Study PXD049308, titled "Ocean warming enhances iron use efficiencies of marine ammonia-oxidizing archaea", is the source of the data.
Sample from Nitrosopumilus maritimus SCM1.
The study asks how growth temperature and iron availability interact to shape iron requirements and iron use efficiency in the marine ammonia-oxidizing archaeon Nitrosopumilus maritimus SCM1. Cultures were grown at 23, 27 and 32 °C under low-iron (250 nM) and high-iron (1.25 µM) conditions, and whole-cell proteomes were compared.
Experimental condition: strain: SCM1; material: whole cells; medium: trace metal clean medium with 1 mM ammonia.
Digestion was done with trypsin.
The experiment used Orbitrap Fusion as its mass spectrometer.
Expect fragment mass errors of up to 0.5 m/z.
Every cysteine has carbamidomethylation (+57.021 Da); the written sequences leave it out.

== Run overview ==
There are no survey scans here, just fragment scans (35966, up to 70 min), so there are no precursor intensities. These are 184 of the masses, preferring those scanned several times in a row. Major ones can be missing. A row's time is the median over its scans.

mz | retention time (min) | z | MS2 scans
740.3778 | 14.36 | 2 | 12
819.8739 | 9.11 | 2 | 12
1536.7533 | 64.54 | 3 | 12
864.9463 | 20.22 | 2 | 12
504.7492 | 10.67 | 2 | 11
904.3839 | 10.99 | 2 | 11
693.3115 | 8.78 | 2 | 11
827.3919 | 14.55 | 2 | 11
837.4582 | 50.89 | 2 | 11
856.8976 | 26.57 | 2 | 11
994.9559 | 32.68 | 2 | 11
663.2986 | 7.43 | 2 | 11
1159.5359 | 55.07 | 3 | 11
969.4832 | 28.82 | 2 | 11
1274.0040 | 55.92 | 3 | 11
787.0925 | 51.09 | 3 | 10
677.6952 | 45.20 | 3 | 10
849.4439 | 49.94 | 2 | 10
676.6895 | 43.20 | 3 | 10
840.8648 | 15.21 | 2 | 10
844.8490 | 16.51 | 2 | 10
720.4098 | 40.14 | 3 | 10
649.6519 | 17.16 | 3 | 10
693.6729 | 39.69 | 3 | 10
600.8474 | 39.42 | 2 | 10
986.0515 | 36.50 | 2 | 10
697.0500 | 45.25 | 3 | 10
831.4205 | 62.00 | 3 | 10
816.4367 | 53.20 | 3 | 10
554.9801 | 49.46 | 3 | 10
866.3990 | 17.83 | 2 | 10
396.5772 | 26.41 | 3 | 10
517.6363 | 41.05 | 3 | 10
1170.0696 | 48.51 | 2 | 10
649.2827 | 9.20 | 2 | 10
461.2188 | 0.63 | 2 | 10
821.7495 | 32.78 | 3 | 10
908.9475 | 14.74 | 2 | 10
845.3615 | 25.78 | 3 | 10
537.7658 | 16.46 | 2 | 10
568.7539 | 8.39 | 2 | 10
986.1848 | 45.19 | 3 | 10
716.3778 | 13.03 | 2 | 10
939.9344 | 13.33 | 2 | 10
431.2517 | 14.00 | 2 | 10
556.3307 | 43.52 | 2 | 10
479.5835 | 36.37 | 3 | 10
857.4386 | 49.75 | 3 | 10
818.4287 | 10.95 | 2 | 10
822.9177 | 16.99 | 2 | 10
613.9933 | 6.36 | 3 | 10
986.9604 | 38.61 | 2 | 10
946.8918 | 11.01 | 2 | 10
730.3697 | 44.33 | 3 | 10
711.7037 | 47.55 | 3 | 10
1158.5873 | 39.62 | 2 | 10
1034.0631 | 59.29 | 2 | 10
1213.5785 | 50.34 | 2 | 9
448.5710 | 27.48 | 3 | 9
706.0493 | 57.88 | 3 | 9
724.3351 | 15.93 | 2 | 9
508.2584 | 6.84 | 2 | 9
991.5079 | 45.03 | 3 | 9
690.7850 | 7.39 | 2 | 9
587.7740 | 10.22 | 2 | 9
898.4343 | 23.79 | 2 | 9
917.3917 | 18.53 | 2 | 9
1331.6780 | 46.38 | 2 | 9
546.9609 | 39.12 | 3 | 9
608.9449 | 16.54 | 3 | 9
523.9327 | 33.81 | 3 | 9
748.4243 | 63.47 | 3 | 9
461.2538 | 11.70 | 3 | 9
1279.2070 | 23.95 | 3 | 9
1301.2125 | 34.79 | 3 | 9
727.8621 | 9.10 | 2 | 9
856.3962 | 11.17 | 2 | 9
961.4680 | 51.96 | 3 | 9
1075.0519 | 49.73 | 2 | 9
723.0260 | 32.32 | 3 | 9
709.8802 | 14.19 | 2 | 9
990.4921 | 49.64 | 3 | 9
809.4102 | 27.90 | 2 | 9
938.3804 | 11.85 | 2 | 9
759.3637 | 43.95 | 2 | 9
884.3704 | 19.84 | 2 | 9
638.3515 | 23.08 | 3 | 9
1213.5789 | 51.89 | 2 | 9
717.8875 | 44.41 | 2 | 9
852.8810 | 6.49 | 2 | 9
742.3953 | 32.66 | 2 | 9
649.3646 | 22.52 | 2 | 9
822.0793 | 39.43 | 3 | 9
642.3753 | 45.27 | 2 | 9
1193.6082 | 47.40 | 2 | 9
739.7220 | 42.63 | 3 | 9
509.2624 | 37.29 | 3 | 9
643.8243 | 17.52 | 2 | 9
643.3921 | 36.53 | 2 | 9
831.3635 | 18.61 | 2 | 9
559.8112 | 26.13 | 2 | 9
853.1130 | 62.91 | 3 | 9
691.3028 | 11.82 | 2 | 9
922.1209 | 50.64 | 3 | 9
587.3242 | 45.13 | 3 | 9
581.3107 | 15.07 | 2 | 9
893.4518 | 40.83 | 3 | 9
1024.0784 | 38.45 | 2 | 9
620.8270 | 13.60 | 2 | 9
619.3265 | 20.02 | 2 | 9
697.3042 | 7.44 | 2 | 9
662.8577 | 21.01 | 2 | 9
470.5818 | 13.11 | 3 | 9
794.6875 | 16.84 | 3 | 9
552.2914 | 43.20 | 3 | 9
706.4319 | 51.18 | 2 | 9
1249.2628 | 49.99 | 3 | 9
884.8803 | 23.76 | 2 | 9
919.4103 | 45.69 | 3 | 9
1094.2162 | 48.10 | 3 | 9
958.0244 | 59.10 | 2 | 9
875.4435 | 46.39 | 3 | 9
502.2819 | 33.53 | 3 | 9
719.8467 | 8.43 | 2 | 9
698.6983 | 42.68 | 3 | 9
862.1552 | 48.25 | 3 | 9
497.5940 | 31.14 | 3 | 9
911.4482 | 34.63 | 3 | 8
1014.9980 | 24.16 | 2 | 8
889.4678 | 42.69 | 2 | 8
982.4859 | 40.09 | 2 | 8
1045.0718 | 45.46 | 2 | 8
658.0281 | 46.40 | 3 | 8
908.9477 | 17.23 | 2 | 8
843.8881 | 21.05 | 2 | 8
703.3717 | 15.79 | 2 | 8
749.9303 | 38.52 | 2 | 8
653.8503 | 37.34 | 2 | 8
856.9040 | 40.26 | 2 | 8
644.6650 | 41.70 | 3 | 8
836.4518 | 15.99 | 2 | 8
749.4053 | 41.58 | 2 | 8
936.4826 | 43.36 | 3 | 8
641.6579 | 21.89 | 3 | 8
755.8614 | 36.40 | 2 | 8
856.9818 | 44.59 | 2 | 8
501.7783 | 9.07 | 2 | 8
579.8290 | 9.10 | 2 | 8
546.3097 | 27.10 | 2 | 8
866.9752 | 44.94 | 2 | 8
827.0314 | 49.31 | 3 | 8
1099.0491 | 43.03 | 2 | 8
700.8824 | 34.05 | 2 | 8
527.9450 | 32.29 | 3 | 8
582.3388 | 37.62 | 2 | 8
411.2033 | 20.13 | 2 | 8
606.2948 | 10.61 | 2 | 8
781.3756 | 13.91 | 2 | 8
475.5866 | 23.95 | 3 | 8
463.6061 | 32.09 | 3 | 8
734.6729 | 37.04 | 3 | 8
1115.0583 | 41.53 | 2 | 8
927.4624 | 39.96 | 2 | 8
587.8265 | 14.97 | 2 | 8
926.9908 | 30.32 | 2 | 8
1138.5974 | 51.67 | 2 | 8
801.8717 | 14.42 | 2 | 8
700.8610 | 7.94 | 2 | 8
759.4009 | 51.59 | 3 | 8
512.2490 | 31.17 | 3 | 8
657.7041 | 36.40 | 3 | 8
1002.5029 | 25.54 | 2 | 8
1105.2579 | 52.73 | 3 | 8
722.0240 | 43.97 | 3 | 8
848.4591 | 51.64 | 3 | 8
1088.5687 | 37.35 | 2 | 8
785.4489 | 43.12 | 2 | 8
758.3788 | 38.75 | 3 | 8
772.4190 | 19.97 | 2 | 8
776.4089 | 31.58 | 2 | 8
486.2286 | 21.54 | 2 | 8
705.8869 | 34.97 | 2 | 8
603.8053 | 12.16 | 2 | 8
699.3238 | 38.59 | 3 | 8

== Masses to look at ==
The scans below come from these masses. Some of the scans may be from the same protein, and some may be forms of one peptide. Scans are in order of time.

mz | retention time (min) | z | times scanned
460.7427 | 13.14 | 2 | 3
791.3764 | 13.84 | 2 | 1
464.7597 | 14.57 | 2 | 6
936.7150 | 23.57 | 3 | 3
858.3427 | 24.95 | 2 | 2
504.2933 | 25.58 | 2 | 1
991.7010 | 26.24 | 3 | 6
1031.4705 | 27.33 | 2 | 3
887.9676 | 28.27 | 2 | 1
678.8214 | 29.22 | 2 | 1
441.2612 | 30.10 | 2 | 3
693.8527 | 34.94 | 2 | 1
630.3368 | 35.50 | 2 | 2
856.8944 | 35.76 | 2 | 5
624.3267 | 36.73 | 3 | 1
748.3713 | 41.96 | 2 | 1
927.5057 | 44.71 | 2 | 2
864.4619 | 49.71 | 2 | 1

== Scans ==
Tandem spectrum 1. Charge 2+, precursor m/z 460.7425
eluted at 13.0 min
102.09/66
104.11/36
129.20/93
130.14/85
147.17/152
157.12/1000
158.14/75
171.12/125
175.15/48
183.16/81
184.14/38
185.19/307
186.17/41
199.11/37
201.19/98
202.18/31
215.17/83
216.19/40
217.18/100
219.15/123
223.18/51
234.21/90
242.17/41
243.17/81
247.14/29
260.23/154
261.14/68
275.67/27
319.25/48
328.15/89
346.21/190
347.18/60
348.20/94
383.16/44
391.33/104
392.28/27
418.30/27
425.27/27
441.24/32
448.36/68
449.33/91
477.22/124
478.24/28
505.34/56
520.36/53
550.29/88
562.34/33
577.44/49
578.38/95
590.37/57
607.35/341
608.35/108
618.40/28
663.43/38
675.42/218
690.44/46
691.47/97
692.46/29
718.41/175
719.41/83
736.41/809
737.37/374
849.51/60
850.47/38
Likeliest peptide: ALESEMIK (prob. 0.99)
Source protein: Uncharacterized protein (Nmar_0377, A9A574)
Assignments: 104.11 [immonium M]; 129.20 [y1-H2O+]; 147.17 [y1+]; 157.12 [a2+]; 185.19 [b2+]; 242.17 [y2-H2O+]; 243.17 [y2-NH3+]; 260.23 [y2+]; 383.16 [b4-H2O+]; 391.33 [y3+]; 392.28 [y3+ isotope]; 425.27 [y7++]; 520.36 [y4+]; 590.37 [y5-NH3+]; 607.35 [y5+]; 608.35 [y5+ isotope]; 718.41 [y6-H2O+]; 736.41 [y6+]; 737.37 [y6+ isotope]; 849.51 [y7+]; 850.47 [y7+ isotope]

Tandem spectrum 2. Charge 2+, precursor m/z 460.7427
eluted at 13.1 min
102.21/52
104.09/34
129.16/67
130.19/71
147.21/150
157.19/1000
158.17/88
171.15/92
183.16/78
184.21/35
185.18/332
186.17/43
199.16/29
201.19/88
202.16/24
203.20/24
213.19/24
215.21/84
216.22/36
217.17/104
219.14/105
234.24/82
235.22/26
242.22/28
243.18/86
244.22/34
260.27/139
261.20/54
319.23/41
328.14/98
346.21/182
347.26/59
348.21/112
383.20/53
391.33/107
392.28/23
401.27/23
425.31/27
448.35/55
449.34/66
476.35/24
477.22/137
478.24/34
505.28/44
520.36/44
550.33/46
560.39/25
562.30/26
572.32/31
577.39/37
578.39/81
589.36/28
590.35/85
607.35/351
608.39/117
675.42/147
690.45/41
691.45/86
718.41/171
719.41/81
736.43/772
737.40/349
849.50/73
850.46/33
Same precursor as scan 1 and at about the same time. Shared peaks include scan 1's y1+, y2+, y3+, y4+, y5+, y6+, y7+ and y7++.
Likeliest peptide: ALESEMIK (prob. 0.99)
Source protein: Uncharacterized protein (Nmar_0377, A9A574)
Assignments: 104.09 [immonium M]; 129.16 [y1-H2O+]; 130.19 [y1-NH3+]; 147.21 [y1+]; 157.19 [a2+]; 185.18 [b2+]; 242.22 [y2-H2O+]; 243.18 [y2-NH3+]; 260.27 [y2+]; 383.20 [b4-H2O+]; 391.33 [y3+]; 392.28 [y3+ isotope]; 401.27 [b4+]; 425.31 [y7++]; 520.36 [y4+]; 589.36 [y5-H2O+]; 590.35 [y5-NH3+]; 607.35 [y5+]; 608.39 [y5+ isotope]; 718.41 [y6-H2O+]; 736.43 [y6+]; 737.40 [y6+ isotope]; 849.50 [y7+]; 850.46 [y7+ isotope]

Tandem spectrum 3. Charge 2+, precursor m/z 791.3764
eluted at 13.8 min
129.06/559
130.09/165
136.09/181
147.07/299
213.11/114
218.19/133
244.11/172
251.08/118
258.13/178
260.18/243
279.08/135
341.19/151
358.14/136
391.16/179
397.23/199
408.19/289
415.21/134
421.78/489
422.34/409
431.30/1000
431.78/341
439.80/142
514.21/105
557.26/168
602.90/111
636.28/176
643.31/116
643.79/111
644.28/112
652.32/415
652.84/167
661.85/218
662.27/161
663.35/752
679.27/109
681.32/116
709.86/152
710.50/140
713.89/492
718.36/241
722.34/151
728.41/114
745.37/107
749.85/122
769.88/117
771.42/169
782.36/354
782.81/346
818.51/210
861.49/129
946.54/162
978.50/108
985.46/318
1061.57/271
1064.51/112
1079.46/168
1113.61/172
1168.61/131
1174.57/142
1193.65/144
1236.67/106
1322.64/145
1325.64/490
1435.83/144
Likeliest peptide: YDELDKHYEELK (prob. 0.99)
Source protein: Uncharacterized protein (Nmar_0377, A9A574)
Assignments: 129.06 [y1-H2O+]; 147.07 [y1+]; 251.08 [a2+]; 260.18 [y2+]; 279.08 [b2+]; 408.19 [b3+]; 636.28 [b5+]; 652.32 [y10++]; 661.85 [b10++]; 663.35 [y5-H2O+]; 681.32 [y5+]; 718.36 [b11++]; 782.36 [parent-H2O++]; 818.51 [y6+]; 946.54 [y7+]; 1061.57 [y8+]; 1064.51 [b8+]; 1174.57 [y9+]; 1193.65 [b9+]; 1322.64 [b10+]

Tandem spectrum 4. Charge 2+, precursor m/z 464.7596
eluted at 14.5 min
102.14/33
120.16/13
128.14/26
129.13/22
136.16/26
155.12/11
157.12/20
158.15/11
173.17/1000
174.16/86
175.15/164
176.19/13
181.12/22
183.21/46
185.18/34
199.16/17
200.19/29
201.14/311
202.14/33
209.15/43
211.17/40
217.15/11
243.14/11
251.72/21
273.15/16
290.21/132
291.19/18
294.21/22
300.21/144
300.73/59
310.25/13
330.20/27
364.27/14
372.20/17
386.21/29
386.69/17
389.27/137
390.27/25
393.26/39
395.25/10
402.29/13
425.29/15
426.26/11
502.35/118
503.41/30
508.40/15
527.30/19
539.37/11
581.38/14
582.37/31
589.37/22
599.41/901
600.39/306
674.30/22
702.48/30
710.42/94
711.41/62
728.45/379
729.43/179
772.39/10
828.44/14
Likeliest peptide: SIEPLVDR (prob. 0.99)
Source protein: Uncharacterized protein (Nmar_0377, A9A574)
Assignments: 173.17 [a2+]; 175.15 [y1+]; 183.21 [b2-H2O+]; 201.14 [b2+]; 251.72 [y4++]; 290.21 [y2+]; 300.21 [y5++]; 330.20 [b3+]; 389.27 [y3+]; 390.27 [y3+ isotope]; 502.35 [y4+]; 503.41 [y4+ isotope]; 582.37 [y5-NH3+]; 599.41 [y5+]; 600.39 [y5+ isotope]; 710.42 [y6-H2O+]; 728.45 [y6+]; 729.43 [y6+ isotope]

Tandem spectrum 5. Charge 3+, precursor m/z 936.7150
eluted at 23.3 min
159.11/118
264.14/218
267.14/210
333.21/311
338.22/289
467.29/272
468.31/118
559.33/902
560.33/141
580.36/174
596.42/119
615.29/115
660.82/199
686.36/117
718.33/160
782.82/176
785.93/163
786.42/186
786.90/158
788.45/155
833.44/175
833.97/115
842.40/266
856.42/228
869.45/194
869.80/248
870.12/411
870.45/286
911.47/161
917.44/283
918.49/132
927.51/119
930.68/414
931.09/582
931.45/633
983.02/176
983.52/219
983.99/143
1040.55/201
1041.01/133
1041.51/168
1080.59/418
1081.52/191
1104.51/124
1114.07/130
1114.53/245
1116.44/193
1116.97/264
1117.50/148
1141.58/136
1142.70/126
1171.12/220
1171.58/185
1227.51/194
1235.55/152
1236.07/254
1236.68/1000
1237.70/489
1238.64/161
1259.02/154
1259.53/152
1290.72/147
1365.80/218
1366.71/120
Likeliest peptide: QYYDEHEKEDDEFYENDPEWK (prob. 0.90)
Source protein: Uncharacterized protein (Nmar_0377, A9A574)
Assignments: 159.11 [immonium W]; 264.14 [a2+]; 333.21 [y2+]; 559.33 [y4+]; 560.33 [y4+ isotope]; 788.45 [y6+]; 917.44 [y7+]; 918.49 [y7+ isotope]; 931.09 [parent-H2O+++]; 1080.59 [y8+]; 1081.52 [y8+ isotope]; 1116.44 [b17-H2O++]; 1227.51 [y9+]; 1259.02 [y19++]

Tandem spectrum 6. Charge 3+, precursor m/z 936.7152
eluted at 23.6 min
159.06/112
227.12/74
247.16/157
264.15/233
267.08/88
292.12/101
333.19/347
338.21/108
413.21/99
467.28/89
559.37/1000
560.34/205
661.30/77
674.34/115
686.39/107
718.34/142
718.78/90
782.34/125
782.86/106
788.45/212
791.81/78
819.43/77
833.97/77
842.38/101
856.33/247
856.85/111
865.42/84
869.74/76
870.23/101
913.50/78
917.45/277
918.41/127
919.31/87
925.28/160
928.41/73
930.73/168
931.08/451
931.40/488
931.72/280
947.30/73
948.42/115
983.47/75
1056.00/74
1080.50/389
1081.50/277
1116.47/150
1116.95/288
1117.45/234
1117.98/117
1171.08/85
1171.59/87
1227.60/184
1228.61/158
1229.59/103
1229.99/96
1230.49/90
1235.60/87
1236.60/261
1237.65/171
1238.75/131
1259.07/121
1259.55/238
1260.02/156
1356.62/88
The same precursor as scan 5 and at about the same time. Shared peaks include scan 5's y2+, y4+, y6+, y7+, y8+, y9+ and y19++.
Likeliest peptide: QYYDEHEKEDDEFYENDPEWK (prob. 0.90)
Source protein: Uncharacterized protein (Nmar_0377, A9A574)
Assignments: 159.06 [immonium W]; 264.15 [a2+]; 292.12 [b2+]; 333.19 [y2+]; 559.37 [y4+]; 560.34 [y4+ isotope]; 674.34 [y5+]; 788.45 [y6+]; 819.43 [b6-NH3+]; 913.50 [y14-H2O++]; 917.45 [y7+]; 918.41 [y7+ isotope]; 931.08 [parent-H2O+++]; 947.30 [b7-H2O+]; 948.42 [b7-NH3+]; 1080.50 [y8+]; 1081.50 [y8+ isotope]; 1116.47 [b17-H2O++]; 1227.60 [y9+]; 1228.61 [y9+ isotope]; 1259.07 [y19++]; 1356.62 [y10+]

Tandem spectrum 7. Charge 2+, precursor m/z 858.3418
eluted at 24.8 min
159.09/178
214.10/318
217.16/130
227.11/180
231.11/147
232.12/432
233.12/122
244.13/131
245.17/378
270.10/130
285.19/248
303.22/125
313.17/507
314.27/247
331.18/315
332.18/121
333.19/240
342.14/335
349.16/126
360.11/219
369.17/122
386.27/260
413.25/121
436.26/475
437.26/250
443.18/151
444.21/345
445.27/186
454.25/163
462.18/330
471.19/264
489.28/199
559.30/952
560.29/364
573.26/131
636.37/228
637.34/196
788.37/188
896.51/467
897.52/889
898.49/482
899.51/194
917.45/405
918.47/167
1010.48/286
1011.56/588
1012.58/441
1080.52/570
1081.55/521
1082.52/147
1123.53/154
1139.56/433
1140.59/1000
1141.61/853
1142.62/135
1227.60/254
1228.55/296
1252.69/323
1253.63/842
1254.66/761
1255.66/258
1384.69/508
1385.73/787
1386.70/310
Compared with scan 5, this peptide measures about 1092.45 Da lighter. Recurring here: that scan's y2+, y4+, y6+, y7+, y8+ and y9+.
Likeliest peptide: EDDEFYENDPEWK (prob. 0.99)
Source protein: Uncharacterized protein (Nmar_0377, A9A574)
Assignments: 159.09 [immonium W]; 217.16 [a2+]; 227.11 [b2-H2O+]; 245.17 [b2+]; 333.19 [y2+]; 342.14 [b3-H2O+]; 360.11 [b3+]; 462.18 [y3+]; 471.19 [b4-H2O+]; 489.28 [b4+]; 559.30 [y4+]; 560.29 [y4+ isotope]; 636.37 [b5+]; 788.37 [y6+]; 917.45 [y7+]; 918.47 [y7+ isotope]; 1080.52 [y8+]; 1227.60 [y9+]

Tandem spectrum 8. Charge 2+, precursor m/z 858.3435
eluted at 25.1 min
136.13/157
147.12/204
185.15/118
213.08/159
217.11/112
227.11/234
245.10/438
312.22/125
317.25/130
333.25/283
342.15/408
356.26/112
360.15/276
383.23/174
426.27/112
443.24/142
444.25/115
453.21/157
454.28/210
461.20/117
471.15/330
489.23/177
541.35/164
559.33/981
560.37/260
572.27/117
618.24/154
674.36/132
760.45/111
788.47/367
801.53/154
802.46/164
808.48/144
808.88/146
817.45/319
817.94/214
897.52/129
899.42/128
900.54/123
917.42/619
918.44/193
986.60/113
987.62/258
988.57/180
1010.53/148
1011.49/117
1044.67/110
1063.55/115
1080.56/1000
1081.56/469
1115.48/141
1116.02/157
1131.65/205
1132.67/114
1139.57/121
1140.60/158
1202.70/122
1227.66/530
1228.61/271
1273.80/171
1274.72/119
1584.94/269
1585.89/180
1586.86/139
The same precursor as scan 7 and at about the same time. Recurring here: that scan's b3+, b4+, y2+, y4+, y6+, y7+, y8+ and y9+.
Likeliest peptide: EDDEFYENDPEWK (prob. 0.99)
Source protein: Uncharacterized protein (Nmar_0377, A9A574)
Assignments: 136.13 [immonium Y]; 147.12 [y1+]; 217.11 [a2+]; 227.11 [b2-H2O+]; 245.10 [b2+]; 333.25 [y2+]; 342.15 [b3-H2O+]; 360.15 [b3+]; 461.20 [a4+]; 471.15 [b4-H2O+]; 489.23 [b4+]; 541.35 [y4-H2O+]; 559.33 [y4+]; 560.37 [y4+ isotope]; 618.24 [b5-H2O+]; 674.36 [y5+]; 788.47 [y6+]; 899.42 [y7-H2O+]; 917.42 [y7+]; 918.44 [y7+ isotope]; 1080.56 [y8+]; 1081.56 [y8+ isotope]; 1227.66 [y9+]; 1228.61 [y9+ isotope]

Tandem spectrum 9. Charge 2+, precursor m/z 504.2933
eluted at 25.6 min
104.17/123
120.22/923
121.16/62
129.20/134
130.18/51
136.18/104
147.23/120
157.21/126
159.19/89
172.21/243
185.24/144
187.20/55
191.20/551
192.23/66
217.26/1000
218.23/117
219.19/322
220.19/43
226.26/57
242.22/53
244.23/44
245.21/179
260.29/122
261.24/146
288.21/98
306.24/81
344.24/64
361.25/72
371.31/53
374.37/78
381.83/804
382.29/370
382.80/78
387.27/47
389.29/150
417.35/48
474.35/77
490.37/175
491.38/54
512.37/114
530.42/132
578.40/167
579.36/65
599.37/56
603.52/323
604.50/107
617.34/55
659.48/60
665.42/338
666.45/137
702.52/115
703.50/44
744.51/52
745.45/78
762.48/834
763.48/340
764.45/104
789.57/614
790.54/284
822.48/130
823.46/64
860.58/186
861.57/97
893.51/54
Likeliest peptide: FASVITEIK (prob. 0.99)
Source protein: Uncharacterized protein (Nmar_0630, A9A397)
Assignments: 129.20 [y1-H2O+]; 147.23 [y1+]; 191.20 [a2+]; 219.19 [b2+]; 242.22 [y2-H2O+]; 260.29 [y2+]; 288.21 [b3-H2O+]; 306.24 [b3+]; 371.31 [y3-H2O+]; 387.27 [b4-H2O+]; 389.29 [y3+]; 490.37 [y4+]; 491.38 [y4+ isotope]; 603.52 [y5+]; 604.50 [y5+ isotope]; 702.52 [y6+]; 703.50 [y6+ isotope]; 789.57 [y7+]; 790.54 [y7+ isotope]; 860.58 [y8+]; 861.57 [b8+]

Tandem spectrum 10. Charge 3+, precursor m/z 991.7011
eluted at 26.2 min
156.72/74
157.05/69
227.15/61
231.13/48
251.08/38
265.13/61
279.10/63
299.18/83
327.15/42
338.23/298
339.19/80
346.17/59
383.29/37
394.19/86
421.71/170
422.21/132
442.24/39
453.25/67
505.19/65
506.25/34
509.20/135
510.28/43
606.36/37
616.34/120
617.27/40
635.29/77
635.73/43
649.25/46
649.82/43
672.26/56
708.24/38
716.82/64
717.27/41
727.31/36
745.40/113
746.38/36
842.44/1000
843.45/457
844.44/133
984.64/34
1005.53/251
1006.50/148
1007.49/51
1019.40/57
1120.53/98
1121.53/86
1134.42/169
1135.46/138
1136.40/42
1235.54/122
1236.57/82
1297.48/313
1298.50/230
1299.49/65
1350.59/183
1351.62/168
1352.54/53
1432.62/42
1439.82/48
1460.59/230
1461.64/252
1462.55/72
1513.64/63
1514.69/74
Likeliest peptide: YEDETHDEDYYYDDDYPEYDYR (prob. 0.98)
Source protein: Uncharacterized protein (Nmar_0377, A9A574)
Assignments: 227.15 [y3++]; 265.13 [a2+]; 338.23 [y2+]; 421.71 [y6++]; 453.25 [y3+]; 509.20 [a4+]; 616.34 [y4+]; 617.27 [y4+ isotope]; 649.25 [b10++]; 727.31 [y5-H2O+]; 745.40 [y5+]; 746.38 [y5+ isotope]; 842.44 [y6+]; 843.45 [y6+ isotope]; 1005.53 [y7+]; 1006.50 [y7+ isotope]; 1019.40 [b8+]; 1120.53 [y8+]; 1121.53 [y8+ isotope]; 1134.42 [b9+]; 1135.46 [b9+ isotope]; 1235.54 [y9+]; 1236.57 [y9+ isotope]; 1297.48 [b10+]; 1298.50 [b10+ isotope]; 1350.59 [y10+]; 1351.62 [y10+ isotope]; 1460.59 [b11+]; 1461.64 [b11+ isotope]; 1513.64 [y11+]; 1514.69 [y11+ isotope]

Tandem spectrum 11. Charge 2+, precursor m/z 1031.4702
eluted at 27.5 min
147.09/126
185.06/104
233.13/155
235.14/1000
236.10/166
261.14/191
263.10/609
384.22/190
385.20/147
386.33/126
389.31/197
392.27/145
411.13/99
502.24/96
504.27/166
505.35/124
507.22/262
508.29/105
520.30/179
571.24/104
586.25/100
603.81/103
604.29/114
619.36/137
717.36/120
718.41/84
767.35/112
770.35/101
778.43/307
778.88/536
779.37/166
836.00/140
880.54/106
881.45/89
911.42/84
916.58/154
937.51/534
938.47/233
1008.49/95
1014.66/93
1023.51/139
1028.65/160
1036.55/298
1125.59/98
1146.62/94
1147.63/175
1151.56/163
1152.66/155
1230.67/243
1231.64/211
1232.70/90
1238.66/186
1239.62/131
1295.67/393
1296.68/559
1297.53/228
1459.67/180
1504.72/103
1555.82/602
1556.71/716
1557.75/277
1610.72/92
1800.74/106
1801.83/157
Likeliest peptide: YVEDPYGSDVGYNVDEIK (prob. 0.99)
Source protein: Uncharacterized protein (Nmar_0630, A9A397)
Assignments: 147.09 [y1+]; 235.14 [a2+]; 263.10 [b2+]; 389.31 [y3+]; 392.27 [b3+]; 504.27 [y4+]; 507.22 [b4+]; 508.29 [b4+ isotope]; 586.25 [b5-H2O+]; 604.29 [b5+]; 717.36 [y6+]; 767.35 [b6+]; 778.43 [y14++]; 836.00 [y15++]; 880.54 [y7+]; 911.42 [b8+]; 937.51 [y8+]; 938.47 [y8+ isotope]; 1008.49 [b9-H2O+]; 1036.55 [y9+]; 1125.59 [b10+]; 1151.56 [y10+]; 1238.66 [y11+]; 1239.62 [y11+ isotope]; 1295.67 [y12+]; 1459.67 [b13+]; 1555.82 [y14+]; 1556.71 [y14+ isotope]

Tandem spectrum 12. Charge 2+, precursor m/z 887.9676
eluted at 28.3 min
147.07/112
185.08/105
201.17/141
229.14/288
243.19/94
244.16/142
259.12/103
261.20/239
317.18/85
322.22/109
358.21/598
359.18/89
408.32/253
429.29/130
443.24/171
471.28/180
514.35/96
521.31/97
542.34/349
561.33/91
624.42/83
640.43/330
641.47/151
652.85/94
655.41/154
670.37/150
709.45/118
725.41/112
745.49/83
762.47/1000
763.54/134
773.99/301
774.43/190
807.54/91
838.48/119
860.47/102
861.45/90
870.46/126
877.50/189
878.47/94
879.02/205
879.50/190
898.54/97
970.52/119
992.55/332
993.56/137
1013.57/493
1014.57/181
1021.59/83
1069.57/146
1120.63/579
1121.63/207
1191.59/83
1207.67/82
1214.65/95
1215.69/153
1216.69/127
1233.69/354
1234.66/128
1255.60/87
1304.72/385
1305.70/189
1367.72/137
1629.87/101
Likeliest peptide: VEEIALKDDPSGLFNK (prob. 0.99)
Source protein: Uncharacterized protein (Nmar_0630, A9A397)
Assignments: 147.07 [y1+]; 201.17 [a2+]; 229.14 [b2+]; 243.19 [y2-H2O+]; 244.16 [y2-NH3+]; 261.20 [y2+]; 358.21 [b3+]; 359.18 [b3+ isotope]; 408.32 [y3+]; 443.24 [a4+]; 471.28 [b4+]; 514.35 [a5+]; 521.31 [y4+]; 542.34 [b5+]; 652.85 [y12++]; 655.41 [b6+]; 709.45 [y13++]; 745.49 [y7-NH3+]; 762.47 [y7+]; 763.54 [y7+ isotope]; 773.99 [y14++]; 838.48 [y15++]; 860.47 [y8-NH3+]; 877.50 [y8+]; 878.47 [y8+ isotope]; 879.02 [parent-H2O++]; 898.54 [b8+]; 992.55 [y9+]; 993.56 [y9+ isotope]; 1013.57 [b9+]; 1014.57 [b9+ isotope]; 1120.63 [y10+]; 1121.63 [y10+ isotope]; 1215.69 [y11-H2O+]; 1233.69 [y11+]; 1234.66 [y11+ isotope]; 1304.72 [y12+]; 1305.70 [y12+ isotope]; 1367.72 [b13+]

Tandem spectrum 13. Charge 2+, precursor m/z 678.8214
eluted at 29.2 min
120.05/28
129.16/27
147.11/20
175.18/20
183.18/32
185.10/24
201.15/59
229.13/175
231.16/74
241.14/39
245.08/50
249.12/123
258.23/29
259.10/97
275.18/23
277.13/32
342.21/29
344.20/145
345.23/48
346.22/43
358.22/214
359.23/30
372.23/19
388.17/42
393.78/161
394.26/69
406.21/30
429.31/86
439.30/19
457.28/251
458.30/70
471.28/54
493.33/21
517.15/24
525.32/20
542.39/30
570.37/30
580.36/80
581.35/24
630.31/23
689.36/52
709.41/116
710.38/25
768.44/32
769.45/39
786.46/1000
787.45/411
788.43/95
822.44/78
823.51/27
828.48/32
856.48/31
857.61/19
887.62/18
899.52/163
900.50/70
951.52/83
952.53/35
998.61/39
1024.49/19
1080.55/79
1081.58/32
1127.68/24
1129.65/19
Likeliest peptide: EFEELESFAQK (prob. 0.90)
Source protein: Uncharacterized protein (Nmar_0630, A9A397)
Assignments: 120.05 [immonium F]; 129.16 [y1-H2O+]; 147.11 [y1+]; 249.12 [a2+]; 258.23 [y2-NH3+]; 259.10 [b2-H2O+]; 275.18 [y2+]; 277.13 [b2+]; 388.17 [b3-H2O+]; 406.21 [b3+]; 493.33 [y4+]; 517.15 [b4-H2O+]; 580.36 [y5+]; 581.35 [y5+ isotope]; 630.31 [b5-H2O+]; 709.41 [y6+]; 710.38 [y6+ isotope]; 822.44 [y7+]; 823.51 [y7+ isotope]; 951.52 [y8+]; 952.53 [y8+ isotope]; 1080.55 [y9+]; 1081.58 [y9+ isotope]

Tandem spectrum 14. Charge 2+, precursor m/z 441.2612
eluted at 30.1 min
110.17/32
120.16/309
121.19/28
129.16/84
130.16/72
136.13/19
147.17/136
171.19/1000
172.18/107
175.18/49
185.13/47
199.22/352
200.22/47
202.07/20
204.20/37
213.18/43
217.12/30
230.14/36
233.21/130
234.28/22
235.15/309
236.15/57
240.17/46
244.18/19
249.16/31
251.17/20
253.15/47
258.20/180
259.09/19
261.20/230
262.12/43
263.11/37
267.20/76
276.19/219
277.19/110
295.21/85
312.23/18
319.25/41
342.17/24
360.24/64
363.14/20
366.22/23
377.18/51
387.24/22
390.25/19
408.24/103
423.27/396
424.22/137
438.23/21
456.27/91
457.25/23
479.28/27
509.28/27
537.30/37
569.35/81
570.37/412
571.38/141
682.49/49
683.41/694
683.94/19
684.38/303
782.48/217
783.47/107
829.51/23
Likeliest peptide: VVIFFEK (prob. 0.99)
Source protein: Uncharacterized protein (Nmar_0377, A9A574)
Assignments: 120.16 [immonium F]; 129.16 [y1-H2O+]; 147.17 [y1+]; 171.19 [a2+]; 199.22 [b2+]; 258.20 [y2-H2O+]; 276.19 [y2+]; 295.21 [b3-NH3+]; 312.23 [b3+]; 423.27 [y3+]; 424.22 [y3+ isotope]; 570.37 [y4+]; 571.38 [y4+ isotope]; 683.41 [y5+]; 782.48 [y6+]; 783.47 [y6+ isotope]

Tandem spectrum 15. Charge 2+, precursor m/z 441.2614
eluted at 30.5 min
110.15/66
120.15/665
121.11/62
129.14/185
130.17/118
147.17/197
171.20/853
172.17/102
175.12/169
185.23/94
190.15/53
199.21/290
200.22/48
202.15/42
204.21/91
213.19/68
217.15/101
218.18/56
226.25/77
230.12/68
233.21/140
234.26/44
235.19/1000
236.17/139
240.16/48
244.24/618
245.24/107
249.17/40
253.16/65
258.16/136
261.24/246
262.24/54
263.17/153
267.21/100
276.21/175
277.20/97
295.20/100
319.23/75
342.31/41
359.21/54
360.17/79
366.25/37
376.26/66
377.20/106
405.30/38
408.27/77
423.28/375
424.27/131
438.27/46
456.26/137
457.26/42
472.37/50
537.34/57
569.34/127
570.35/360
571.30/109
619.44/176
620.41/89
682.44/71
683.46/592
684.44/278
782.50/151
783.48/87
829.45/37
The same precursor as scan 14 and at about the same time. Recurring here: scan 14's b2+, y1+, y2+, y3+, y4+, y5+ and y6+.
Likeliest peptide: VVIFFEK (prob. 0.99)
Source protein: Uncharacterized protein (Nmar_0377, A9A574)
Assignments: 120.15 [immonium F]; 129.14 [y1-H2O+]; 147.17 [y1+]; 171.20 [a2+]; 199.21 [b2+]; 258.16 [y2-H2O+]; 276.21 [y2+]; 342.31 [y5++]; 405.30 [y3-H2O+]; 423.28 [y3+]; 424.27 [y3+ isotope]; 570.35 [y4+]; 571.30 [y4+ isotope]; 683.46 [y5+]; 684.44 [y5+ isotope]; 782.50 [y6+]; 783.48 [y6+ isotope]

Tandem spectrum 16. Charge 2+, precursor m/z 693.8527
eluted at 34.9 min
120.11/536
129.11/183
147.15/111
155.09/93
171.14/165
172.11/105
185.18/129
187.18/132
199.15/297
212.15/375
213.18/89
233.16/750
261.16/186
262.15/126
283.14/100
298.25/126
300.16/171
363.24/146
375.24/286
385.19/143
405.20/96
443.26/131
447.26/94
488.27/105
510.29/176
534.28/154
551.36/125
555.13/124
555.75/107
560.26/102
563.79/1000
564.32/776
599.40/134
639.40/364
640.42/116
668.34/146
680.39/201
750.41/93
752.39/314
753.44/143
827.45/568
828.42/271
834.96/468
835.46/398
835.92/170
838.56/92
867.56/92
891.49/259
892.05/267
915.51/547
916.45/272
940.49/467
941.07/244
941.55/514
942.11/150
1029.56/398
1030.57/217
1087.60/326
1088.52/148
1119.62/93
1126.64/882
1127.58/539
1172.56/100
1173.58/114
Likeliest peptide: FLPNYIEFTDK (prob. 0.99)
Source protein: Uncharacterized protein (Nmar_0630, A9A397)
Assignments: 129.11 [y1-H2O+]; 147.15 [y1+]; 233.16 [a2+]; 261.16 [b2+]; 363.24 [y3+]; 510.29 [y4+]; 563.79 [y9++]; 639.40 [y5+]; 640.42 [y5+ isotope]; 752.39 [y6+]; 753.44 [y6+ isotope]; 915.51 [y7+]; 916.45 [y7+ isotope]; 1029.56 [y8+]; 1030.57 [y8+ isotope]; 1126.64 [y9+]; 1127.58 [y9+ isotope]

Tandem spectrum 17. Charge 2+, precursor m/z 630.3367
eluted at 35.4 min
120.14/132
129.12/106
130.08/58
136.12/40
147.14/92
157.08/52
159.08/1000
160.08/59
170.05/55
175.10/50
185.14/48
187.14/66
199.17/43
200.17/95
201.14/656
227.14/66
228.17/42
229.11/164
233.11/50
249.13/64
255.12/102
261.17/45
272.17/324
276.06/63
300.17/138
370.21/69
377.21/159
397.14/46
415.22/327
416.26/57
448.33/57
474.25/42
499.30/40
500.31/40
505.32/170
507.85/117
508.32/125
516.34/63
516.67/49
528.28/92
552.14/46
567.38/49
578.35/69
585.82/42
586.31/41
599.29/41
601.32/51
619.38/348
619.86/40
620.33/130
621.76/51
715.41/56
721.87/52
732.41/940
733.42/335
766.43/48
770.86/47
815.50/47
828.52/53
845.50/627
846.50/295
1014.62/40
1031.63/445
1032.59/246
Likeliest peptide: DIWILNGATEK (prob. 0.99)
Source protein: Uncharacterized protein (Nmar_0630, A9A397)
Assignments: 129.12 [y1-H2O+]; 147.14 [y1+]; 159.08 [immonium W]; 201.14 [a2+]; 229.11 [b2+]; 276.06 [y2+]; 377.21 [y3+]; 397.14 [b3-H2O+]; 415.22 [b3+]; 416.26 [b3+ isotope]; 448.33 [y4+]; 500.31 [a4+]; 505.32 [y5+]; 516.34 [y9++]; 528.28 [b4+]; 601.32 [y6-H2O+]; 619.38 [y6+]; 715.41 [y7-NH3+]; 732.41 [y7+]; 733.42 [y7+ isotope]; 828.52 [y8-NH3+]; 845.50 [y8+]; 846.50 [y8+ isotope]; 1014.62 [y9-NH3+]; 1031.63 [y9+]; 1032.59 [y9+ isotope]

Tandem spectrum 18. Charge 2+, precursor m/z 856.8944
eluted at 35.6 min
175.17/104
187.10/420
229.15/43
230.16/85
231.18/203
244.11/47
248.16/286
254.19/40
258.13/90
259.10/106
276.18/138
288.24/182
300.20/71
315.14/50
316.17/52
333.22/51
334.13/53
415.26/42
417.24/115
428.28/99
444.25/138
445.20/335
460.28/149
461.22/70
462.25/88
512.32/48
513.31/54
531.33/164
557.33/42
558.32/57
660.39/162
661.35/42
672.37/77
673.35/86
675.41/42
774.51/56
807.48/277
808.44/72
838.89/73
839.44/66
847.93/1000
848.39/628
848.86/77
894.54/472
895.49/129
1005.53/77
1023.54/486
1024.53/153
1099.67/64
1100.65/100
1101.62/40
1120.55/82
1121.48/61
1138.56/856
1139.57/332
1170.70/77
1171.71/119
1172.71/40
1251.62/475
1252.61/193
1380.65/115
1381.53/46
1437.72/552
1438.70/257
Likeliest peptide: QFGELDESFENELR (prob. 0.99)
Source protein: Uncharacterized protein (Nmar_0377, A9A574)
Assignments: 175.17 [y1+]; 248.16 [a2+]; 258.13 [b2-H2O+]; 259.10 [b2-NH3+]; 276.18 [b2+]; 288.24 [y2+]; 315.14 [b3-H2O+]; 316.17 [b3-NH3+]; 333.22 [b3+]; 417.24 [y3+]; 444.25 [b4-H2O+]; 445.20 [b4-NH3+]; 462.25 [b4+]; 512.32 [y8++]; 513.31 [y4-H2O+]; 531.33 [y4+]; 557.33 [b5-H2O+]; 558.32 [b5-NH3+]; 660.39 [y5+]; 661.35 [y5+ isotope]; 672.37 [b6-H2O+]; 673.35 [b6-NH3+]; 807.48 [y6+]; 808.44 [y6+ isotope]; 847.93 [parent-H2O++]; 894.54 [y7+]; 895.49 [y7+ isotope]; 1005.53 [y8-H2O+]; 1023.54 [y8+]; 1024.53 [y8+ isotope]; 1120.55 [y9-H2O+]; 1138.56 [y9+]; 1139.57 [y9+ isotope]; 1251.62 [y10+]; 1252.61 [y10+ isotope]; 1380.65 [y11+]; 1381.53 [y11+ isotope]; 1437.72 [y12+]; 1438.70 [y12+ isotope]

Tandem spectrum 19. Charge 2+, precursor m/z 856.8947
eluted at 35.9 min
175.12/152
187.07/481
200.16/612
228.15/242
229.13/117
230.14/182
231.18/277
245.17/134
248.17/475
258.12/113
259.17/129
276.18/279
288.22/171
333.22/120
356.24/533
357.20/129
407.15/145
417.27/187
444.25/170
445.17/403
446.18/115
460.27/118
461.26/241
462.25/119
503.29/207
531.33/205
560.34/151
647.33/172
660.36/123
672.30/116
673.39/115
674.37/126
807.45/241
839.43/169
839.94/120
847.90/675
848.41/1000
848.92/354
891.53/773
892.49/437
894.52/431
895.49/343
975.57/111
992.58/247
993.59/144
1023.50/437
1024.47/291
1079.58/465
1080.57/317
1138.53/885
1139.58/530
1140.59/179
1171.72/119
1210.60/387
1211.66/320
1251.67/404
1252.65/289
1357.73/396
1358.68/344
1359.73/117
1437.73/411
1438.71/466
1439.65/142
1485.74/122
The same precursor as scan 18 and at about the same time. The peaks in common include scan 18's y4+, y5+, y6+, y7+, y8+, y9+, y10+ and y12+.
Likeliest peptide: QFGELDESFENELR (prob. 0.99)
Source protein: Uncharacterized protein (Nmar_0377, A9A574)
Assignments: 175.12 [y1+]; 248.17 [a2+]; 258.12 [b2-H2O+]; 259.17 [b2-NH3+]; 276.18 [b2+]; 288.22 [y2+]; 333.22 [b3+]; 417.27 [y3+]; 444.25 [b4-H2O+]; 445.17 [b4-NH3+]; 446.18 [b4-NH3+ isotope]; 462.25 [b4+]; 503.29 [y8-H2O++]; 531.33 [y4+]; 660.36 [y5+]; 672.30 [b6-H2O+]; 807.45 [y6+]; 847.90 [parent-H2O++]; 894.52 [y7+]; 1023.50 [y8+]; 1024.47 [y8+ isotope]; 1138.53 [y9+]; 1139.58 [y9+ isotope]; 1251.67 [y10+]; 1252.65 [y10+ isotope]; 1437.73 [y12+]

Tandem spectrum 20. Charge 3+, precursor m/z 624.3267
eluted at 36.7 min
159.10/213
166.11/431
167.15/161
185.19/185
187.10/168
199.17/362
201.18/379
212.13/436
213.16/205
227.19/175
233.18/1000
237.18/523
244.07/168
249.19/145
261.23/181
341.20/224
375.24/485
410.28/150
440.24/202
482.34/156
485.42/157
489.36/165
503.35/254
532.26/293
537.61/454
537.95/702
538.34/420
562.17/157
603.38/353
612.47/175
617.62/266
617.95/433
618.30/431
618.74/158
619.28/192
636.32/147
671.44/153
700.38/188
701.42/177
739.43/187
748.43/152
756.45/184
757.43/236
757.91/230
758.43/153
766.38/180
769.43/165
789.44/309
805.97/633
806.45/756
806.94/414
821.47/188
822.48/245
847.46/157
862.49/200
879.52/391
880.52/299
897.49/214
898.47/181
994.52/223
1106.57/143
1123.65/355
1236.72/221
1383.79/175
Against scan 16, this peptide measures about 484.27 Da heavier. The peaks in common include scan 16's b2+. Shifted by that mass, divided by the ion's charge: that scan's y3+ to 847.46 (y7+ here), y4+ to 994.52 (y8+ here), y5+ to 1123.65 (y9+ here), y6+ to 1236.72 (y10+ here), y9++ to 805.97 (y13++ here).
Likeliest peptide: FLPNYIEFTDKLNEK (prob. 0.99)
Source protein: Uncharacterized protein (Nmar_0630, A9A397)
Assignments: 233.18 [a2+]; 261.23 [b2+]; 375.24 [y9+++]; 503.35 [y4+]; 537.95 [y13+++]; 562.17 [y9++]; 700.38 [y11++]; 748.43 [b6+]; 757.43 [y12++]; 789.44 [b13-H2O++]; 805.97 [y13++]; 847.46 [y7+]; 862.49 [y14++]; 994.52 [y8+]; 1106.57 [y9-NH3+]; 1123.65 [y9+]; 1236.72 [y10+]

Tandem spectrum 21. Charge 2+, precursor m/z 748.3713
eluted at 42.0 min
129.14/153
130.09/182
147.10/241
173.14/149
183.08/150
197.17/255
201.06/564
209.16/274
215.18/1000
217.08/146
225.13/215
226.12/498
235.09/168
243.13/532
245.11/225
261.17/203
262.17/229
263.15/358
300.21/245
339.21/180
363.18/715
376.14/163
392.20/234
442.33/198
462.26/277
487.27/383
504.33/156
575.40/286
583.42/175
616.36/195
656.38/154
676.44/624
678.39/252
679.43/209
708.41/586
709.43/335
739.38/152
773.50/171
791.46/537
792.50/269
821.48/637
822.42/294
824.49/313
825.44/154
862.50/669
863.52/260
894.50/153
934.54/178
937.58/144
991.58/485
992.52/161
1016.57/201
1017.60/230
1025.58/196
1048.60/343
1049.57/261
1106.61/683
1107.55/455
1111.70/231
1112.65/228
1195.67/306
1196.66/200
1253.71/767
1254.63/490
Likeliest peptide: ELFDEWTLVSEK (prob. 0.99)
Source protein: Uncharacterized protein (Nmar_0630, A9A397)
Assignments: 129.14 [y1-H2O+]; 130.09 [y1-NH3+]; 147.10 [y1+]; 215.18 [a2+]; 225.13 [b2-H2O+]; 243.13 [b2+]; 363.18 [y3+]; 462.26 [y4+]; 487.27 [b4-H2O+]; 575.40 [y5+]; 616.36 [b5-H2O+]; 676.44 [y6+]; 739.38 [parent-H2O++]; 862.50 [y7+]; 863.52 [y7+ isotope]; 991.58 [y8+]; 992.52 [y8+ isotope]; 1016.57 [b8-H2O+]; 1106.61 [y9+]; 1107.55 [y9+ isotope]; 1253.71 [y10+]; 1254.63 [y10+ isotope]

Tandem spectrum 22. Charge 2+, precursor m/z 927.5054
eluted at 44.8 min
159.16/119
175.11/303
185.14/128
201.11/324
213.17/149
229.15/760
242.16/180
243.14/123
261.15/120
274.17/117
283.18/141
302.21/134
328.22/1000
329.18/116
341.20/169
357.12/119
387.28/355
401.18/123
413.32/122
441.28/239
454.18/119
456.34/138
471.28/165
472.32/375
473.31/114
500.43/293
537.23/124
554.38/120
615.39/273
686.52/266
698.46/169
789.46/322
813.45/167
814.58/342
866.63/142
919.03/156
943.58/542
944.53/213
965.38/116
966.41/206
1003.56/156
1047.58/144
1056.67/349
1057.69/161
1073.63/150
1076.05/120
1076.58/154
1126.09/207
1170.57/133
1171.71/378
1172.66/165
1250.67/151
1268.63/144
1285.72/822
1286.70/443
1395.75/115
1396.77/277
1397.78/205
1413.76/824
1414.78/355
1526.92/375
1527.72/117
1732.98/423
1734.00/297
Likeliest peptide: DLVIQNDLEQADILVR (prob. 0.99)
Source protein: Uncharacterized protein (Nmar_0630, A9A397)
Assignments: 175.11 [y1+]; 201.11 [a2+]; 229.15 [b2+]; 274.17 [y2+]; 328.22 [b3+]; 387.28 [y3+]; 413.32 [a4+]; 441.28 [b4+]; 472.32 [y8++]; 500.43 [y4+]; 615.39 [y5+]; 686.52 [y6+]; 698.46 [y12-H2O++]; 813.45 [y14++]; 814.58 [y7+]; 943.58 [y8+]; 944.53 [y8+ isotope]; 1056.67 [y9+]; 1057.69 [y9+ isotope]; 1171.71 [y10+]; 1172.66 [y10+ isotope]; 1268.63 [y11-NH3+]; 1285.72 [y11+]; 1286.70 [y11+ isotope]; 1395.75 [y12-H2O+]; 1396.77 [y12-NH3+]; 1397.78 [y12-NH3+ isotope]; 1413.76 [y12+]; 1414.78 [y12+ isotope]; 1526.92 [y13+]

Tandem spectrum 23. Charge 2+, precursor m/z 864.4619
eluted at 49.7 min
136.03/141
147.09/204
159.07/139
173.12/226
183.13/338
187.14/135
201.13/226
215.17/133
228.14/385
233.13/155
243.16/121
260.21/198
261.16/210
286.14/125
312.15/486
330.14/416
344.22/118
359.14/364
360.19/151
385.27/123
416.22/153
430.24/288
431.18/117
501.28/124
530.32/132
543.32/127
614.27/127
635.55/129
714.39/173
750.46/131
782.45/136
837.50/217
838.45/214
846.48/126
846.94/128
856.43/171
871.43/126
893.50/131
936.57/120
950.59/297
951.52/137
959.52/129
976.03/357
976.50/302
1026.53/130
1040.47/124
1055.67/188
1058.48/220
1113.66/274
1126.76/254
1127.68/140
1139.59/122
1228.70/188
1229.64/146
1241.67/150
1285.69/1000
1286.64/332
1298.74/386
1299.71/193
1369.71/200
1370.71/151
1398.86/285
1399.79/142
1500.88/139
Likeliest peptide: VTEIGDYLSDYLVLK (prob. 0.99)
Source protein: Uncharacterized protein (Nmar_0630, A9A397)
Assignments: 136.03 [immonium Y]; 147.09 [y1+]; 173.12 [a2+]; 183.13 [b2-H2O+]; 201.13 [b2+]; 243.16 [y2-NH3+]; 260.21 [y2+]; 312.15 [b3-H2O+]; 330.14 [b3+]; 359.14 [y3+]; 635.55 [y5+]; 750.46 [y6+]; 837.50 [y7+]; 950.59 [y8+]; 951.52 [y8+ isotope]; 1113.66 [y9+]; 1228.70 [y10+]; 1229.64 [y10+ isotope]; 1285.69 [y11+]; 1286.64 [y11+ isotope]; 1369.71 [b12+]; 1370.71 [b12+ isotope]; 1398.86 [y12+]; 1399.79 [y12+ isotope]

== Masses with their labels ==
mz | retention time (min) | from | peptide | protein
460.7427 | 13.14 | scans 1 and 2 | ALESEMIK | Uncharacterized protein (A9A574)
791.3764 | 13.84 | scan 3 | YDELDKHYEELK | Uncharacterized protein (A9A574)
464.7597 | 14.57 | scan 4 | SIEPLVDR | Uncharacterized protein (A9A574)
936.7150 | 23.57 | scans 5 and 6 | QYYDEHEKEDDEFYENDPEWK | Uncharacterized protein (A9A574)
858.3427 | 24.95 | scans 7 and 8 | EDDEFYENDPEWK | Uncharacterized protein (A9A574)
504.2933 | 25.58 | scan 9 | FASVITEIK | Uncharacterized protein (A9A397)
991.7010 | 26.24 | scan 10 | YEDETHDEDYYYDDDYPEYDYR | Uncharacterized protein (A9A574)
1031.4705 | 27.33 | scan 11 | YVEDPYGSDVGYNVDEIK | Uncharacterized protein (A9A397)
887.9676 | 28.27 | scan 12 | VEEIALKDDPSGLFNK | Uncharacterized protein (A9A397)
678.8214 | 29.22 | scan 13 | EFEELESFAQK | Uncharacterized protein (A9A397)
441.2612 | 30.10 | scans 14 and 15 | VVIFFEK | Uncharacterized protein (A9A574)
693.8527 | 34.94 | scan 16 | FLPNYIEFTDK | Uncharacterized protein (A9A397)
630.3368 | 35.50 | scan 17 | DIWILNGATEK | Uncharacterized protein (A9A397)
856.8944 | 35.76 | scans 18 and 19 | QFGELDESFENELR | Uncharacterized protein (A9A574)
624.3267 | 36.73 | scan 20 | FLPNYIEFTDKLNEK | Uncharacterized protein (A9A397)
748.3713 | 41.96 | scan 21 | ELFDEWTLVSEK | Uncharacterized protein (A9A397)
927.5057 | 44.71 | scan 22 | DLVIQNDLEQADILVR | Uncharacterized protein (A9A397)
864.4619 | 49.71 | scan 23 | VTEIGDYLSDYLVLK | Uncharacterized protein (A9A397)

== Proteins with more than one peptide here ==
- Scans 1, 2, 3, 4, 5, 6, 7, 8, 10, 14, 15, 18 and 19: 8 peptides of Uncharacterized protein (Nmar_0377, A9A574). These scans cover residues 55-66, 101-122, 130-158 and 198-226 of its 295 residues.
- Scans 9, 11, 12, 13, 16, 17, 20, 21, 22 and 23: 10 peptides of Uncharacterized protein (Nmar_0630, A9A397). These scans cover residues 582-596, 602-647, 700-714, 729-739, 824-834, 846-854 and 926-941 of its 970 residues.